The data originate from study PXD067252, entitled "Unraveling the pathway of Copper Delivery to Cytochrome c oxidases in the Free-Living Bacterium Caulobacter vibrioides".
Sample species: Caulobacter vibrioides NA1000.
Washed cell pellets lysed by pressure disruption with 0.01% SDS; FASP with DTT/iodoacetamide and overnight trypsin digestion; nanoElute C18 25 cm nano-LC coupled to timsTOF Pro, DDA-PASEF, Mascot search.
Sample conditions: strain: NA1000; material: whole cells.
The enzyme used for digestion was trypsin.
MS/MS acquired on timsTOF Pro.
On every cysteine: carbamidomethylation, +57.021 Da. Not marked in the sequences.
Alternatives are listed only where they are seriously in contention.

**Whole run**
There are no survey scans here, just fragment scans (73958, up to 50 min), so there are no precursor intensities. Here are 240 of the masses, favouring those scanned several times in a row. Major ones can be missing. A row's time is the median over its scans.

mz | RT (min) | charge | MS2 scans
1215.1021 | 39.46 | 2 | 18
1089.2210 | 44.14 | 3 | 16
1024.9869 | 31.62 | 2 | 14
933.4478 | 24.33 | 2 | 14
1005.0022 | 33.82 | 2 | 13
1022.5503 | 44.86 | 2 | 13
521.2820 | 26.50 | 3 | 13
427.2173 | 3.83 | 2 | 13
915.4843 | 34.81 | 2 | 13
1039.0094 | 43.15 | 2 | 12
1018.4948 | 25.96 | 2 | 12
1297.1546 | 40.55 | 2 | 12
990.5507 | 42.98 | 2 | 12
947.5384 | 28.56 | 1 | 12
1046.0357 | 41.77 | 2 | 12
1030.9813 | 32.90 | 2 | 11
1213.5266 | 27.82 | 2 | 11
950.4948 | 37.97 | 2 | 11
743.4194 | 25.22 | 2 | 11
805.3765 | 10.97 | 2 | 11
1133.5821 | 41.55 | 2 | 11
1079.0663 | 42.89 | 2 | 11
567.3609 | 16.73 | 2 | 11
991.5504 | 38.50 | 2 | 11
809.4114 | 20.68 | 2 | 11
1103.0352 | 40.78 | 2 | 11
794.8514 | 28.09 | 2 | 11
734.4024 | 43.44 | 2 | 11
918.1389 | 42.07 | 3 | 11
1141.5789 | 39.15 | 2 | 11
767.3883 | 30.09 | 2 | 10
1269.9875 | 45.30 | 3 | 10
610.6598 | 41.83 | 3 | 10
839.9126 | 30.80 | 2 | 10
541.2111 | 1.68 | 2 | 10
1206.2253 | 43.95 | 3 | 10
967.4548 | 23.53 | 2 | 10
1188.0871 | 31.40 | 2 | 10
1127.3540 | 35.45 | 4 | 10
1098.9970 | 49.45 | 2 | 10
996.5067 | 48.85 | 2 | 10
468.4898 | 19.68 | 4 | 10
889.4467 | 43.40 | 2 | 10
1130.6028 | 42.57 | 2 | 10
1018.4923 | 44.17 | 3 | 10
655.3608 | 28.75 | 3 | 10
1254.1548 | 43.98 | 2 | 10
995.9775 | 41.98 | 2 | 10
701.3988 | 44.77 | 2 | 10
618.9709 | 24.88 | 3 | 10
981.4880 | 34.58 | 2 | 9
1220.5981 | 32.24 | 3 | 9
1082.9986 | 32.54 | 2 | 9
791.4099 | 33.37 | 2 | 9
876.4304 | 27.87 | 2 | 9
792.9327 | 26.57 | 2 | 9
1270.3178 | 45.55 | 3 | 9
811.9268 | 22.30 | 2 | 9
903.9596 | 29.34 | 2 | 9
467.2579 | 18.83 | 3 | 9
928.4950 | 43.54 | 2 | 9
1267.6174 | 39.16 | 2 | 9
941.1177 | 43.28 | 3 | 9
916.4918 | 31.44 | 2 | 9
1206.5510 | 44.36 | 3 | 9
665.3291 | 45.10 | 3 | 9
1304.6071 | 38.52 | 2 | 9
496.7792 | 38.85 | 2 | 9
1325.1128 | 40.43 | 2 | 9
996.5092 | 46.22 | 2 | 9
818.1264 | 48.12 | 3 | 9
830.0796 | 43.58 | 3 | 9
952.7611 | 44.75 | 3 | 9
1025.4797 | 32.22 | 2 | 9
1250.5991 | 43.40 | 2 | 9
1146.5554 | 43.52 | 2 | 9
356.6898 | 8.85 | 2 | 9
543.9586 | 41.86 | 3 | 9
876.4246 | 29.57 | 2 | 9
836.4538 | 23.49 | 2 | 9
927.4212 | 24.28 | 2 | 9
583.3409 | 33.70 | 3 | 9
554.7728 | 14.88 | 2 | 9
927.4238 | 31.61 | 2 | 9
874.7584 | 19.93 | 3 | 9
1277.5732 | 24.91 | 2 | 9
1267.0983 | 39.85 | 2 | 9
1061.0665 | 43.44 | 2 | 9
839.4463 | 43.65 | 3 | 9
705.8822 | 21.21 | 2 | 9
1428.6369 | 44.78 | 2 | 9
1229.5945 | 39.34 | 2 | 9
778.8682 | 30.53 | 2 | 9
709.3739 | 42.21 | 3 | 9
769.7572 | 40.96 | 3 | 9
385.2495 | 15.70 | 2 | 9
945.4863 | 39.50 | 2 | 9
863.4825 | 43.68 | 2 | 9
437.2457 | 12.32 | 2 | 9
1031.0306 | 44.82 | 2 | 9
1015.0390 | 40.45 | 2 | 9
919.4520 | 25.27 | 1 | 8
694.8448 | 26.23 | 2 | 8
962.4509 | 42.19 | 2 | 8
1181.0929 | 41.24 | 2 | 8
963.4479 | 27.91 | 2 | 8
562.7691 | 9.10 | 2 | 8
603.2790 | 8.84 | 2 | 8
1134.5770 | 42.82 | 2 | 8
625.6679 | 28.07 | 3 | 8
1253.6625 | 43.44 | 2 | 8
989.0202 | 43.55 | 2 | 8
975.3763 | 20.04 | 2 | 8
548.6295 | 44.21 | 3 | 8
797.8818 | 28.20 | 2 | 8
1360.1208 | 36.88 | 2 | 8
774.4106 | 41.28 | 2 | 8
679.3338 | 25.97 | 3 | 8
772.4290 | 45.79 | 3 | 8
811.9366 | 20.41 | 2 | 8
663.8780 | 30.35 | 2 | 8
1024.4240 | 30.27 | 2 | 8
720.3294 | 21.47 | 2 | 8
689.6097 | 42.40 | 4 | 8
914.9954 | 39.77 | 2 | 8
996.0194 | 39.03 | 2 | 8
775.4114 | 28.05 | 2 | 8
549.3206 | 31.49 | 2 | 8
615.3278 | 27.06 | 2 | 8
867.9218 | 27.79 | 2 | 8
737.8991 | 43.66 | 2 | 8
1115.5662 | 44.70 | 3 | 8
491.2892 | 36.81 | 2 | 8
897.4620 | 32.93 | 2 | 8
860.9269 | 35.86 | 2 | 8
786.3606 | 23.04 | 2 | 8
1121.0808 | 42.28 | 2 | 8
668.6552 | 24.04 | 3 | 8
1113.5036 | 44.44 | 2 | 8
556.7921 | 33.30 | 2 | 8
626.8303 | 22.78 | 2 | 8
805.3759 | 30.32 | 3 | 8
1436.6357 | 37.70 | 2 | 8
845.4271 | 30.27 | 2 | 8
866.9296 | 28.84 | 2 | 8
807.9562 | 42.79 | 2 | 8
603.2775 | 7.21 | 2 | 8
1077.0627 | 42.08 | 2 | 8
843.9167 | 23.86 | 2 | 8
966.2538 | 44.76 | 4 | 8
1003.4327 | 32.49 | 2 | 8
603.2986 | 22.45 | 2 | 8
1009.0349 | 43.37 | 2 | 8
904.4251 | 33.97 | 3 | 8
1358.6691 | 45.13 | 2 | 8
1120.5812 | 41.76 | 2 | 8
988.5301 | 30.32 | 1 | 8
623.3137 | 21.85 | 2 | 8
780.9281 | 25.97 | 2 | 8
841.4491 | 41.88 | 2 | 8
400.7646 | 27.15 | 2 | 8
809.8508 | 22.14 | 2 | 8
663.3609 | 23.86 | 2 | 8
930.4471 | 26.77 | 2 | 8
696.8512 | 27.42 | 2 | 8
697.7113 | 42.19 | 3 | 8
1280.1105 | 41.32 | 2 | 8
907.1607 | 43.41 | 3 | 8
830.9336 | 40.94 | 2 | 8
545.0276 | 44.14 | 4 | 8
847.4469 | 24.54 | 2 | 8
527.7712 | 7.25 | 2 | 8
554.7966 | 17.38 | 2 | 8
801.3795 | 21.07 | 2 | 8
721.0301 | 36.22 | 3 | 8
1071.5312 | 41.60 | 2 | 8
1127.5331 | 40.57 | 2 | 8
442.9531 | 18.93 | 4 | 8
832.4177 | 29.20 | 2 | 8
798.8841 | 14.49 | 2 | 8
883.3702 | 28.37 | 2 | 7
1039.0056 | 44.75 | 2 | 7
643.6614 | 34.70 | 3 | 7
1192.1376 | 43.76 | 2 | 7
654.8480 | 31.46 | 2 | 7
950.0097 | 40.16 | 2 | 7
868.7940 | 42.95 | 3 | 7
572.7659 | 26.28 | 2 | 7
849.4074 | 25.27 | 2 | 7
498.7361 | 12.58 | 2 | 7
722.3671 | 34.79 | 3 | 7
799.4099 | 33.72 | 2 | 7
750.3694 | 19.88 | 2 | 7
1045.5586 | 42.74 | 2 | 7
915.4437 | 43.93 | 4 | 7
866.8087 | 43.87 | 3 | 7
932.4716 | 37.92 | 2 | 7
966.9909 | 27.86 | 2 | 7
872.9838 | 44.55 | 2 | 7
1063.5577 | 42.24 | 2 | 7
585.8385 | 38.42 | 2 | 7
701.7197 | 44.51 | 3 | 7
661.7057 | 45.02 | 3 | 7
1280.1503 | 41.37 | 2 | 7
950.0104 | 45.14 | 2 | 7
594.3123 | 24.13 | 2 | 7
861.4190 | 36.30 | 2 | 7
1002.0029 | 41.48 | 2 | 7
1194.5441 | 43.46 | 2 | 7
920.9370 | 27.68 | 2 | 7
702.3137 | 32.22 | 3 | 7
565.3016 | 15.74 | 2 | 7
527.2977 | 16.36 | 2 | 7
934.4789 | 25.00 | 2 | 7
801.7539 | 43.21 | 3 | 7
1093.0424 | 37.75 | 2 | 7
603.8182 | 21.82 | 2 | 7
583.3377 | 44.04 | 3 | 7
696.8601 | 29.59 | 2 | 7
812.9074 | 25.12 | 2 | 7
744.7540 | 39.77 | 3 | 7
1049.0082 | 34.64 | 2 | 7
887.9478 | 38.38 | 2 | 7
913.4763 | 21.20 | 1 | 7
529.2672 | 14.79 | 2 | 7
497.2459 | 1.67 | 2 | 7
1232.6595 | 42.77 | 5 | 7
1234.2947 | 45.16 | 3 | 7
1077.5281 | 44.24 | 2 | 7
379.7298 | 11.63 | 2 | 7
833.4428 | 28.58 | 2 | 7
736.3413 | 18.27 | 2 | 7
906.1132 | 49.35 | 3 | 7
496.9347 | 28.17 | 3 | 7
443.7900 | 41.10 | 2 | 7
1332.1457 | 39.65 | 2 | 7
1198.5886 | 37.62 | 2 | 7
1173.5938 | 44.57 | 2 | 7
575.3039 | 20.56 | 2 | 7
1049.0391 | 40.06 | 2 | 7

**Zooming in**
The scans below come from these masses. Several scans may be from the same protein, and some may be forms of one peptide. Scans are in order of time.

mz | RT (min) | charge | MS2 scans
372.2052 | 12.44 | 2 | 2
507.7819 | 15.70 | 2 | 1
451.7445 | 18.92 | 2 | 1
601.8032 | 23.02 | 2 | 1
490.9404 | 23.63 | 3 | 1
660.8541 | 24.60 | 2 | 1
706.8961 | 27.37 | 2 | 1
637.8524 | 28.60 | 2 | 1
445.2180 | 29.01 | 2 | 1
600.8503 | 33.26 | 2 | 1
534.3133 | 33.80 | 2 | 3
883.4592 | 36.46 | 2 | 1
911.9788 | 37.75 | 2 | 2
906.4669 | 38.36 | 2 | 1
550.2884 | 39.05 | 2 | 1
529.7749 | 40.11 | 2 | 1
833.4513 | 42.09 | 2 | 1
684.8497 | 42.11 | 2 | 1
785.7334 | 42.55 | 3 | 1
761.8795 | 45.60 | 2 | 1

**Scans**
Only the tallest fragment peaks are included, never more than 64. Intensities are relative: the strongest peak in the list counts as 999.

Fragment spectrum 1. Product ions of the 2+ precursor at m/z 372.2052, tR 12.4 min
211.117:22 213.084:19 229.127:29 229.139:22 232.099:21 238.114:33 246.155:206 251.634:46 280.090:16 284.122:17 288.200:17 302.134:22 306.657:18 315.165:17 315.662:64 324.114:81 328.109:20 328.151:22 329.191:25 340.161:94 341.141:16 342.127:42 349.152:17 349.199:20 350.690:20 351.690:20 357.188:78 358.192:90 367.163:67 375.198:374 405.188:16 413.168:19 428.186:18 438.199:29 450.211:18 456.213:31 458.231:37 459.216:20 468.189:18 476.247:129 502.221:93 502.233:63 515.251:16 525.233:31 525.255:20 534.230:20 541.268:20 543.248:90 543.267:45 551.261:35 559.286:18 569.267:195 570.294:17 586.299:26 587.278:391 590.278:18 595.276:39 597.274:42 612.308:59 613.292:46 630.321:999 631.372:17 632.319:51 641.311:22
Rank 1: LAT[Dehydrated]TEAR
Match confidence: good
From: Division plane positioning ATPase MipZ (mipZ, A0A0H3CA70)
Identified fragments:
y6+	630.321
y3+	375.198
y2+	246.155
y4+	476.247
y3-H2O+	357.188
y6++	315.662
y6-H2O+	612.308
y6-NH3+	613.292
y4-H2O+	458.231
y2-NH3+	229.127
int(TEA)	302.134
y4-NH3+	459.216
y5-H2O+	541.268
y5+	559.286
y6-H2O++	306.657
int(TEA-H2O)	284.122

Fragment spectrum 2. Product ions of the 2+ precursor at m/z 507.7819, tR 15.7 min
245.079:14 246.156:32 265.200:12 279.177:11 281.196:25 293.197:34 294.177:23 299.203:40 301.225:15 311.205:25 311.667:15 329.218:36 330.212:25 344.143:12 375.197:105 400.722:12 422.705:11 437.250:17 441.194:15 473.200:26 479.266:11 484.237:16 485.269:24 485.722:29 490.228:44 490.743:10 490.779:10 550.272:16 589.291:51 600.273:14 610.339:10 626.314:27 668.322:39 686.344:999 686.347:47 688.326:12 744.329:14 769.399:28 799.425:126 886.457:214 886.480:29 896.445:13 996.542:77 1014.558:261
Rank 1: KSIPVDEAR
Match confidence: firm
From: DNA polymerase III, delta' subunit (CCNA_01899, A0A0H3C919)
Identified fragments:
precursor+	1014.558
y8+	886.457
y7+	799.425
y3+	375.197
y5+	589.291
y6+	686.347
y4+	490.228
b3+	329.218
y2+	246.156
b7+	769.399
y4-NH3+	473.200
b3-H2O+	311.205
int(PVDE)	441.194
a3+	301.225
int(VDE)	344.143

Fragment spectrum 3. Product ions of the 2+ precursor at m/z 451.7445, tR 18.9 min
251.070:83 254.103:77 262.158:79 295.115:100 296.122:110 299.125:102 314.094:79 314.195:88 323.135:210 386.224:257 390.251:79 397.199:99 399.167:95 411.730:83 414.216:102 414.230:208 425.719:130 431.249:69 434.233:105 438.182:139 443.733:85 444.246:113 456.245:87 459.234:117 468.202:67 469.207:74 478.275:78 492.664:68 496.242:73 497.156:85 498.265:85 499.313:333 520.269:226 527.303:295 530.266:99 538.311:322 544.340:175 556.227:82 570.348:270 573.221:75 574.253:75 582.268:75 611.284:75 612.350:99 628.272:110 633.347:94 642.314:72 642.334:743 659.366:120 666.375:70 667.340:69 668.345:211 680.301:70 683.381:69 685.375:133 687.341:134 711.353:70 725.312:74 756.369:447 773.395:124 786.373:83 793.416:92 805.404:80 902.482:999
Rank 1: RAWLDNK
Match confidence: fair
From: Division plane positioning ATPase MipZ (mipZ, A0A0H3CA70), if the peptide is right
Identified fragments:
precursor+	902.482
b5+	642.334
b6+	756.369
a4+	499.313
b4+	527.303
a3+	386.224
b3+	414.230
b3-NH3+	397.199

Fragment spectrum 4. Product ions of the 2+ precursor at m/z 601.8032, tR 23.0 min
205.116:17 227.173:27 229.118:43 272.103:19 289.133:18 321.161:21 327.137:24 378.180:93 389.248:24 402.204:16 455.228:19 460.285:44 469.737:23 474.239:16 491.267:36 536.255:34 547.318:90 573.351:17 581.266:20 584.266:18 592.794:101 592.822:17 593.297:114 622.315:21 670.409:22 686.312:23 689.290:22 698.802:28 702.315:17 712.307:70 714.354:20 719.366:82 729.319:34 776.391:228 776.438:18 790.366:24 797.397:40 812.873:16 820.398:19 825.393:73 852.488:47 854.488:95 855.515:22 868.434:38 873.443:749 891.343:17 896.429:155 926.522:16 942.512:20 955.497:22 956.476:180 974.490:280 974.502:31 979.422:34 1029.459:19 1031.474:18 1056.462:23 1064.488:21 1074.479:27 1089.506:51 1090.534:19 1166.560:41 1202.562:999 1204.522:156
Rank 1: IDTPGGDSAITR
Match confidence: firm
From: Division plane positioning ATPase MipZ (mipZ, A0A0H3CA70)
Identified fragments:
y9+	873.443
y10+	974.490
y8+	776.391
y10-H2O+	956.476
precursor-NH3++	593.297
precursor-H2O++	592.794
y5+	547.318
y7+	719.366
y11+	1089.506
y4+	460.285
b2+	229.118
y11-H2O++	536.255
y3+	389.248

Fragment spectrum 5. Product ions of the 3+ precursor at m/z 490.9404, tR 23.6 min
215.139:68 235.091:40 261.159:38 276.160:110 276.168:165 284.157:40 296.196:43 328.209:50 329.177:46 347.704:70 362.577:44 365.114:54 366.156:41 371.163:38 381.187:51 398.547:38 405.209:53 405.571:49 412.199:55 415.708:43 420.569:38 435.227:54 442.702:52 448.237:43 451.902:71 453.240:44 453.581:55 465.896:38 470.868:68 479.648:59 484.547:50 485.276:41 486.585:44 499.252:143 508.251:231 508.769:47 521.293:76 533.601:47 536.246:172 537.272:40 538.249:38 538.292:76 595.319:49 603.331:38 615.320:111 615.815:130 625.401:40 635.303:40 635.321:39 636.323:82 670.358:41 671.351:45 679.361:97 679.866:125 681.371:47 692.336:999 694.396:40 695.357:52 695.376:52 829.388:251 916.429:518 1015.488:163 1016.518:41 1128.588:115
Rank 1: LKTLVSHGVMETR
Match confidence: firm
From: MarR-family transcriptional regulator (CCNA_00939, A0A0H3C601)
Identified fragments:
y6+	692.336
y8+	916.429
y7+	829.388
y9++	508.251
y4+	536.246
y2+	276.168
y9+	1015.488
y9-H2O++	499.252
y12++ iso1	679.866
y10+	1128.588
y11++	615.320
y12++	679.361
int(TL)	215.139
y3+	405.209
int(VSHG)	381.187
precursor-NH3+++	485.276
y12-H2O++	670.358
b6-NH3+	625.401
y5+	635.321

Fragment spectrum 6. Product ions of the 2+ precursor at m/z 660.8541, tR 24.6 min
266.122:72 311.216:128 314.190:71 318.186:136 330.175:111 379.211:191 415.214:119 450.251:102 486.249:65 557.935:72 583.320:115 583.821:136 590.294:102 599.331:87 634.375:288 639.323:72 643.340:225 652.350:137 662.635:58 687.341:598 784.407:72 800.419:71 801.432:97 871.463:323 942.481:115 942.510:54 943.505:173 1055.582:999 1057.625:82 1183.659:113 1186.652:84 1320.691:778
Rank 1: HQLAALPEAASGR
Match confidence: firm
From: AAA ATPase domain protein (CCNA_00580, A0A0H3C522)
Identified fragments:
y11+	1055.582
y7+	687.341
y9+	871.463
b6+	634.375
b3+	379.211
precursor-NH3++	652.350
y12-NH3++	583.821
y12-H2O++	583.320
y12+	1183.659
b4+	450.251
y6+	590.294
b2+	266.122
y8+	800.419
y10+	942.510

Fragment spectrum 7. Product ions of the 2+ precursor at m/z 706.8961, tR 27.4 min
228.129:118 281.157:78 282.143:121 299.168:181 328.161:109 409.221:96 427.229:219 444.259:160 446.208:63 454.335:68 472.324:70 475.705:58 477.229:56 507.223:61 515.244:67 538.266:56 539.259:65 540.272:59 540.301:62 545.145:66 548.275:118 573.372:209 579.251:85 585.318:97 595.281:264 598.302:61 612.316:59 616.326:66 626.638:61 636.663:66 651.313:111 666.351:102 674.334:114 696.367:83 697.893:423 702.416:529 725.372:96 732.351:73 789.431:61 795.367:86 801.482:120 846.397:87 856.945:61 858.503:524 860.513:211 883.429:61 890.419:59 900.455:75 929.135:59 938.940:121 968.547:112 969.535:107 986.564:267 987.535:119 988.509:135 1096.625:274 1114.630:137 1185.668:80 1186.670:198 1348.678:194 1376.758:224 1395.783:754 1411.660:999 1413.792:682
Rank 1: QVAQQGVETVVVR
Match confidence: firm
From: AAA ATPase domain protein (CCNA_00580, A0A0H3C522)
Identified fragments:
y6+	702.416
y8+	858.503
precursor-H2O++	697.893
y10-H2O+	1096.625
y9+	986.564
b6-NH3+	595.281
b4+	427.229
y5+	573.372
b3+	299.168
y10+	1114.630
b3-NH3+	282.143
y7+	801.482
y9-H2O+	968.547
int(AQQ)	328.161
y9-NH3+	969.535
b4-H2O+	409.221
y11+	1185.668
b3-H2O+	281.157
y4+	472.324
b6+	612.316
b5-NH3+	538.266

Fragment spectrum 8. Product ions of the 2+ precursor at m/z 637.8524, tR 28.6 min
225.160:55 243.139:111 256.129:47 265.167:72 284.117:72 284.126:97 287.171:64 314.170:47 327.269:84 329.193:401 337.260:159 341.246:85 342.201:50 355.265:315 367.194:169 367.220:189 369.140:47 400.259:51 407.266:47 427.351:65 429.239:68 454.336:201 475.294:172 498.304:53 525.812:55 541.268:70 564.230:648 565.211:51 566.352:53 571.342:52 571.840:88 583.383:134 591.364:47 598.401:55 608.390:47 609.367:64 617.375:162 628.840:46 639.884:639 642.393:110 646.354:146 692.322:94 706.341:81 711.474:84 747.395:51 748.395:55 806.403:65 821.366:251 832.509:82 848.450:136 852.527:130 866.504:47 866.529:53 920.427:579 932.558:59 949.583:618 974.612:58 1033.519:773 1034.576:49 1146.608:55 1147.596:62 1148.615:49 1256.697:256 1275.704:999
Rank 1: LEAITTTQEIR
Match confidence: good
From: AAA ATPase domain protein (CCNA_00580, A0A0H3C522)
Identified fragments:
y5+	646.354
y7+	848.450
b2+	243.139
y6+	747.395
b3+	314.170
precursor-H2O++	628.840

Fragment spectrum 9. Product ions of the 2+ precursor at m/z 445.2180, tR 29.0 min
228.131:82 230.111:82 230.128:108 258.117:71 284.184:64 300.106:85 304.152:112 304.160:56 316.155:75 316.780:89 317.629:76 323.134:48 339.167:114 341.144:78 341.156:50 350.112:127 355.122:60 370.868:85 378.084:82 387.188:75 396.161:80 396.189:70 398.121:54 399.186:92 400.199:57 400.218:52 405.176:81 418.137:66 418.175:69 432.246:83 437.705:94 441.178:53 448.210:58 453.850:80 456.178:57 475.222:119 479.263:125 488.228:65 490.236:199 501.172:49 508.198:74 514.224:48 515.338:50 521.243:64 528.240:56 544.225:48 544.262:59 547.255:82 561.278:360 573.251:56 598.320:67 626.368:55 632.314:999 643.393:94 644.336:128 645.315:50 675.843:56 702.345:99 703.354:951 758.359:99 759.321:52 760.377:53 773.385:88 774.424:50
Rank 1: WAAAWER
Match confidence: firm
From: DNA polymerase III, delta' subunit (CCNA_01899, A0A0H3C919)
Identified fragments:
y5+	632.314
y6+	703.354
y4+	561.278
y3+	490.236
a2+	230.128
b4+	400.199
y2+	304.160

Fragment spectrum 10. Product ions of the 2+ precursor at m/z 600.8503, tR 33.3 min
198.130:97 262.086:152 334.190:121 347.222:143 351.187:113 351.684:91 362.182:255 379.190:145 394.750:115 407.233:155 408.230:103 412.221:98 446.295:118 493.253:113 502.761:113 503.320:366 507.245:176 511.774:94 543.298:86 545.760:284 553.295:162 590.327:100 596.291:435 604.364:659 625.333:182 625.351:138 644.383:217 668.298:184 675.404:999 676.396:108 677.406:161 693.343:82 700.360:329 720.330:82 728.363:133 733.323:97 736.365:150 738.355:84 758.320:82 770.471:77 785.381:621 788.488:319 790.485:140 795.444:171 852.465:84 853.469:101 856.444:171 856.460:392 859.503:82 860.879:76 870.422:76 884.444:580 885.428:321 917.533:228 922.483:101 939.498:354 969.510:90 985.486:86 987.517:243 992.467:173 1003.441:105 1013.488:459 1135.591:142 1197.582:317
Rank 1: no reliable match
Seems to contain ions of: VEDREVGVEIATGVTVK, 3+, precursor 600.99. Ions: y4+ 446.295, y5+ 503.320, y6+ 604.364, y7+ 675.404, b6+ 728.363, b7+ 785.381, y8+ 788.488, b8+ 884.444, y9+ 917.533, b9+ 1013.488

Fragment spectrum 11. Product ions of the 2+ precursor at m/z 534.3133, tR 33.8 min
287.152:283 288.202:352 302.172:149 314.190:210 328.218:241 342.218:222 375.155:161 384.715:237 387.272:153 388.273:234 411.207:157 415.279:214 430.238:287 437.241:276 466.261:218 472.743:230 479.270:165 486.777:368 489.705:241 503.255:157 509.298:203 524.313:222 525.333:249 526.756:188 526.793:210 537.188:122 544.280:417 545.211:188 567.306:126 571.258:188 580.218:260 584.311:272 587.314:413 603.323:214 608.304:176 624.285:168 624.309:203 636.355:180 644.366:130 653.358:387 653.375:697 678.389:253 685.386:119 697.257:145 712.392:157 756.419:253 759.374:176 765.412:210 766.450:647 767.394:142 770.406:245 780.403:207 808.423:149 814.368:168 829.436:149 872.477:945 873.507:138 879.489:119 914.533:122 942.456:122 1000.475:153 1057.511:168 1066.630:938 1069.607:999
Rank 1: STLLEHVLR
Match confidence: good
From: AAA ATPase domain protein (CCNA_00580, A0A0H3C522)
Identified fragments:
y5+	653.375
y6+	766.450
y2+	288.202
y5-NH3+	636.355
y3+	387.272
b3+	302.172

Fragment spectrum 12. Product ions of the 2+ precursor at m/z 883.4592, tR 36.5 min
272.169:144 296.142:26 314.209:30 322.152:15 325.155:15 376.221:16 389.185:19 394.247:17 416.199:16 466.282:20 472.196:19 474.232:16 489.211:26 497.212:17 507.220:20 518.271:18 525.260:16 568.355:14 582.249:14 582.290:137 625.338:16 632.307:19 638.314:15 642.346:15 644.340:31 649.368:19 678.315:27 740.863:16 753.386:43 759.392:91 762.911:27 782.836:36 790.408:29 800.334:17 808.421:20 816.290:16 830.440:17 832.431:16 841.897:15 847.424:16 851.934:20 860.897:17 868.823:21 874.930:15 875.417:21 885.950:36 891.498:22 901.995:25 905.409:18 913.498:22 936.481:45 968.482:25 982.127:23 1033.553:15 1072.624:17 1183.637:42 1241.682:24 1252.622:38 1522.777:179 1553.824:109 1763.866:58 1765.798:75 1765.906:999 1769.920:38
Rank 1: PDPSQGLLGAAPSDVVSR
Match confidence: good
From: DNA polymerase III, delta' subunit (CCNA_01899, A0A0H3C919)
Identified fragments:
precursor+	1765.906
y16+	1553.824
y7+	759.392
b10+	936.481
y6-H2O+	644.340
b8-H2O+	790.408
b7-NH3+	678.315
y13+	1241.682
b5-H2O+	507.220
b8+	808.421
y8+	830.440
b9-H2O+	847.424
precursor-NH3++	874.930
b6+	582.249

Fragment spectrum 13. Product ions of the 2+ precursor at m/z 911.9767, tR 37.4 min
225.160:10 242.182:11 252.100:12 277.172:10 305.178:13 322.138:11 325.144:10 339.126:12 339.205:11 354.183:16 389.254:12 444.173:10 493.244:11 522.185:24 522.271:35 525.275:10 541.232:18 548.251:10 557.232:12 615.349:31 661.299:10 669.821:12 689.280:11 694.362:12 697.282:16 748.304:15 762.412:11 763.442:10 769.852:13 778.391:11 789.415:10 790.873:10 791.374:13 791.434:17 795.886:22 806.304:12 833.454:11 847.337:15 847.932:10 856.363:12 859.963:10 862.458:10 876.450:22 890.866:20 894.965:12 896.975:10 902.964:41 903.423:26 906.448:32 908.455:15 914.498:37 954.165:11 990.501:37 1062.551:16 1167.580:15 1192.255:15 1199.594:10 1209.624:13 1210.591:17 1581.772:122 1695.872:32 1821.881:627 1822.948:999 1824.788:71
Rank 1: KLPEFFANSPAVSPYR
Match confidence: good
From: DNA polymerase III, delta' subunit (CCNA_01899, A0A0H3C919)
Identified fragments:
precursor+	1822.948
y14+	1581.772
precursor-H2O++	902.964
y9+	990.501
y4+	522.271
b5+	615.349
y8+	876.450
y14++	791.374
y12-NH3++	669.821
b7+	833.454
b2+	242.182
b6+	762.412
b2-NH3+	225.160
y15++	847.932
y7+	789.415

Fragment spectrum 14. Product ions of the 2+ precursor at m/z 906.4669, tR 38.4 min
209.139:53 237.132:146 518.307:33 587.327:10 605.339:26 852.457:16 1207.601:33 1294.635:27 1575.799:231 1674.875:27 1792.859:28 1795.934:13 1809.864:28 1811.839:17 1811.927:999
Rank 1: HVPALSPEEYLSNISR
Match confidence: good
From: Aminotransferase (CCNA_01446, A0A0H3C7C8)
Identified fragments:
precursor+	1811.927
y14+	1575.799
b2+	237.132
a2+	209.139
y10+	1207.601
b5+	518.307
y11+	1294.635
y15+	1674.875
b6+	605.339
y7+	852.457
b6-H2O+	587.327

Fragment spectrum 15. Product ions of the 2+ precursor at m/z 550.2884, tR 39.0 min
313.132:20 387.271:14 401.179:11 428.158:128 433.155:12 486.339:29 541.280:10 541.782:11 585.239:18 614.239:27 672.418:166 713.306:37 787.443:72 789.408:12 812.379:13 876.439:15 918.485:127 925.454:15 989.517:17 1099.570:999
Rank 1: no confident match

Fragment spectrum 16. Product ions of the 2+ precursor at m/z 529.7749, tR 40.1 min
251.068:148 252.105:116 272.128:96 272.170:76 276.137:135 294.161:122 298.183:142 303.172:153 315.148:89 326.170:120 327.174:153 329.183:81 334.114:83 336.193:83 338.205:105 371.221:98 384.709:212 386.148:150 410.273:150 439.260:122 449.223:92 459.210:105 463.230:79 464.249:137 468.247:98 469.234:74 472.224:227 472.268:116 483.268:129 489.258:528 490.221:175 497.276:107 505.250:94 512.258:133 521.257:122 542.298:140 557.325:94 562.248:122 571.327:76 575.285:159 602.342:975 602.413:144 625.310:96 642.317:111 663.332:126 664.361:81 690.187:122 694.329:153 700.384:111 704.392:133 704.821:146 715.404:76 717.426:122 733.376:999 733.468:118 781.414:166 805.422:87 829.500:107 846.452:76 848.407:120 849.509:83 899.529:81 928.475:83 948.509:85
Rank 1: DPLMIWGAR
Match confidence: firm
From: Lysophospholipase (CCNA_02165, A0A0H3C8D3)
Identified fragments:
y6+	733.376
y5+	602.342
y4+	489.258
y4-NH3+	472.224
y3+	303.172
precursor-NH3++	521.257
b3+	326.170
y8++	472.268
y7+	846.452

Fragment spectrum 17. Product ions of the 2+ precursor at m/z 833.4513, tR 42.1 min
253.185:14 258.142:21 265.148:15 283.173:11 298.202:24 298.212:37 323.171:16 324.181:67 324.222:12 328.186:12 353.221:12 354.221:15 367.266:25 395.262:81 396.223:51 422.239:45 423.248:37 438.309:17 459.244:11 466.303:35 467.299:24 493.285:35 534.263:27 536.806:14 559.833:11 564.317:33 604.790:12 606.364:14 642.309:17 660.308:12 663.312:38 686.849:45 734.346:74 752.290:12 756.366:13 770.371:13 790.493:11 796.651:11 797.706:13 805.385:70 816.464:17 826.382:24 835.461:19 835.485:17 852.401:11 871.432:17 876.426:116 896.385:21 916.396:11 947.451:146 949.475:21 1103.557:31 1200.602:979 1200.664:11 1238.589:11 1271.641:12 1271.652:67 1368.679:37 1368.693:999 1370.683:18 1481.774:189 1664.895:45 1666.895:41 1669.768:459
Rank 1: LAIPAPGVAAAAEMVER
Match confidence: firm
From: DNA polymerase III, delta' subunit (CCNA_01899, A0A0H3C919)
Identified fragments:
y14+	1368.693
y12+	1200.602
y15+	1481.774
y9+	947.451
y8+	876.426
b4+	395.262
y6+	734.346
y7+	805.385
int(PGVAA)	396.223
int(PAPGV)	422.239
y5+	663.312
b3+	298.212
b5+	466.303
y11+	1103.557
y4+	534.263
a5+	438.309
int(PAPG)	323.171
int(AIPA)	353.221
y13+	1271.641
b9+	790.493

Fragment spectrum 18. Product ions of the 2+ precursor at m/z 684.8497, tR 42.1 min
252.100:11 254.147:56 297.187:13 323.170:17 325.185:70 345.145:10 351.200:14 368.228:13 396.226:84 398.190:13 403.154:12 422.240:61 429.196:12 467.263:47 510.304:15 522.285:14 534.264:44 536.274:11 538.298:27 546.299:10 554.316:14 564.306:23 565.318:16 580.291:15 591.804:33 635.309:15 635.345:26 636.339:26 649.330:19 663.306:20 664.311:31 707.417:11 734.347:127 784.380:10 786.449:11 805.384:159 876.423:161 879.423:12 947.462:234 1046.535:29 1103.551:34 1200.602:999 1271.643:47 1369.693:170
Against scan 17, the neutral mass is about 297.20 Da lighter. Shared peaks include scan 17's y5+, y6+, y7+, y8+, y9+, y11+, y12+ and y13+.
Rank 1: PAPGVAAAAEMVER
Match confidence: firm
From: DNA polymerase III, delta' subunit (CCNA_01899, A0A0H3C919)
Identified fragments:
y12+	1200.602
y9+	947.462
y8+	876.423
y7+	805.384
y6+	734.347
int(PGVAA)	396.226
int(APGV)	325.185
b5+	422.240
int(PGVAAA)	467.263
y13+	1271.643
y4+	534.264
y11+	1103.551
y12-H2O++	591.804
y10+	1046.535
b8+	635.345
b7+	564.306
y5+	663.306
b4+	323.170
b7-H2O+	546.299

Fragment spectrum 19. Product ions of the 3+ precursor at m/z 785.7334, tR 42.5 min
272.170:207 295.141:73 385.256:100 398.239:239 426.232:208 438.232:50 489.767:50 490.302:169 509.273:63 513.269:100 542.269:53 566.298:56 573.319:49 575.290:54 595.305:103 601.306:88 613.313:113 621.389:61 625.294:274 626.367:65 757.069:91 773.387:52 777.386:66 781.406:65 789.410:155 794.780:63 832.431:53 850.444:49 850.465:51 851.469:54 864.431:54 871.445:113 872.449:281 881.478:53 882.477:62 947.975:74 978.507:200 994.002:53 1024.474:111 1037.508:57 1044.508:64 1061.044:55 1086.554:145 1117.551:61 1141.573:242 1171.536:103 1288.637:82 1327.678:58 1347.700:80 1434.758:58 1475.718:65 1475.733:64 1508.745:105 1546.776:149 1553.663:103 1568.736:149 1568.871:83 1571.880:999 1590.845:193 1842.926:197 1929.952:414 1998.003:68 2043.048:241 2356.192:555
Rank 1: SPGAISTPVAWFYGANDHVIPR
Match confidence: firm
From: Lysophospholipase (CCNA_02165, A0A0H3C8D3)
Identified fragments:
y17+	1929.952
y10+	1141.573
y18+	2043.048
a5+	398.239
b5+	426.232
y2+	272.170
y9+	978.507
y16+	1842.926
y15++	871.445
y3+	385.256
b6+	513.269
y11+	1288.637
b4-H2O+	295.141
y5+	621.389
y7-H2O+	832.431
b10+	881.478
y13++	773.387
y9++	489.767
y7+	850.444

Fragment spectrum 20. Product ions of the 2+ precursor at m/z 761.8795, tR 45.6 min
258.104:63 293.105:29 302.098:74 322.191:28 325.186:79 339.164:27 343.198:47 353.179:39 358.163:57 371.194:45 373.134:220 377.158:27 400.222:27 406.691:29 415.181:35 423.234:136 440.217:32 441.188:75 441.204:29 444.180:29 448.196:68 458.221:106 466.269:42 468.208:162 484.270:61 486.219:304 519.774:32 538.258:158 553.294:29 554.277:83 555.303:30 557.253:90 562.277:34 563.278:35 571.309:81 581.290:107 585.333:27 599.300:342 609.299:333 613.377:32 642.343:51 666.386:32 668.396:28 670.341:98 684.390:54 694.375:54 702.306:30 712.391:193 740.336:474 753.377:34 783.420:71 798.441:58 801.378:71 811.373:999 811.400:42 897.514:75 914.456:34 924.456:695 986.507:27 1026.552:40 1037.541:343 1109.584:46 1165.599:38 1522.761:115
Rank 1: LDEGALLAMADTFR
Match confidence: tentative
Other possibilities: IDEGALLAMADTFR (tentative)
These differ only by I and L, which have the same mass.
From: DNA polymerase III, delta' subunit (CCNA_01899, A0A0H3C919)
Identified fragments under the best match:
y7+	811.373
y8+	924.456
y6+	740.336
y9+	1037.541
b6+	599.300
y5+	609.299
b5+	486.219
int(DEGA)	373.134
b7+	712.391
b5-H2O+	468.208
y4+	538.258
y3+	423.234
precursor+	1522.761
b6-H2O+	581.290
a5+	458.221
a6+	571.309
int(DEG)	302.098
b8+	783.420
b3+	358.163
b7-H2O+	694.375
a7+	684.390
int(EGAL)	371.194
y11+	1165.599
b4+	415.181
precursor-NH3++	753.377
b9+	914.456
y2+	322.191

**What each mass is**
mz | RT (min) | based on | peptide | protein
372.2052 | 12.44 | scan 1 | LAT[Dehydrated]TEAR | mipZ
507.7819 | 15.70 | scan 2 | KSIPVDEAR | DNA polymerase III, delta' subunit (A0A0H3C919)
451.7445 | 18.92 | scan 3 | RAWLDNK (uncertain) | mipZ, if the peptide is right
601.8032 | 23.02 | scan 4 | IDTPGGDSAITR | mipZ
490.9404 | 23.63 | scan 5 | LKTLVSHGVMETR | MarR-family transcriptional regulator (A0A0H3C601)
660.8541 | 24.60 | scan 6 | HQLAALPEAASGR | AAA ATPase domain protein (A0A0H3C522)
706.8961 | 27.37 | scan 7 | QVAQQGVETVVVR | AAA ATPase domain protein (A0A0H3C522)
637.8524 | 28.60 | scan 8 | LEAITTTQEIR | AAA ATPase domain protein (A0A0H3C522)
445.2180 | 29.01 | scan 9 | WAAAWER | DNA polymerase III, delta' subunit (A0A0H3C919)
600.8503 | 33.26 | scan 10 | unlabelled | -
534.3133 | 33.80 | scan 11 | STLLEHVLR | AAA ATPase domain protein (A0A0H3C522)
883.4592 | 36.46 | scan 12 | PDPSQGLLGAAPSDVVSR | DNA polymerase III, delta' subunit (A0A0H3C919)
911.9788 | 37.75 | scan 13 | KLPEFFANSPAVSPYR | DNA polymerase III, delta' subunit (A0A0H3C919)
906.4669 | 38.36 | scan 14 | HVPALSPEEYLSNISR | Aminotransferase (A0A0H3C7C8)
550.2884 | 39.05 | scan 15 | unlabelled | -
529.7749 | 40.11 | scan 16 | DPLMIWGAR | Lysophospholipase (A0A0H3C8D3)
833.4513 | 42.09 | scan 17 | LAIPAPGVAAAAEMVER | DNA polymerase III, delta' subunit (A0A0H3C919)
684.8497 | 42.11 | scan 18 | PAPGVAAAAEMVER | DNA polymerase III, delta' subunit (A0A0H3C919)
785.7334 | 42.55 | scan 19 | SPGAISTPVAWFYGANDHVIPR | Lysophospholipase (A0A0H3C8D3)
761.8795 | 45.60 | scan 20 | LDEGALLAMADTFR (I or L uncertain) | DNA polymerase III, delta' subunit (A0A0H3C919)

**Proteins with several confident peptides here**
- Scans 1 and 4: 2 peptides of Division plane positioning ATPase MipZ (mipZ, A0A0H3CA70). These scans cover residues 109-120 and 188-194 of its 278 residues. Scan 3 may belong here too.
- Scans 2, 9, 12, 13, 17, 18 and 20: 7 peptides of DNA polymerase III, delta' subunit (CCNA_01899, A0A0H3C919). These scans cover residues 63-80, 104-128, 180-196, 244-257 and 296-302 of its 336 residues.
- Scans 6, 7, 8 and 11: 4 peptides of AAA ATPase domain protein (CCNA_00580, A0A0H3C522). These scans cover residues 231-252, 292-302 and 853-865 of its 1027 residues.
- Scans 16 and 19: 2 peptides of Lysophospholipase (CCNA_02165, A0A0H3C8D3). These scans cover residues 220-228 and 245-266 of its 352 residues.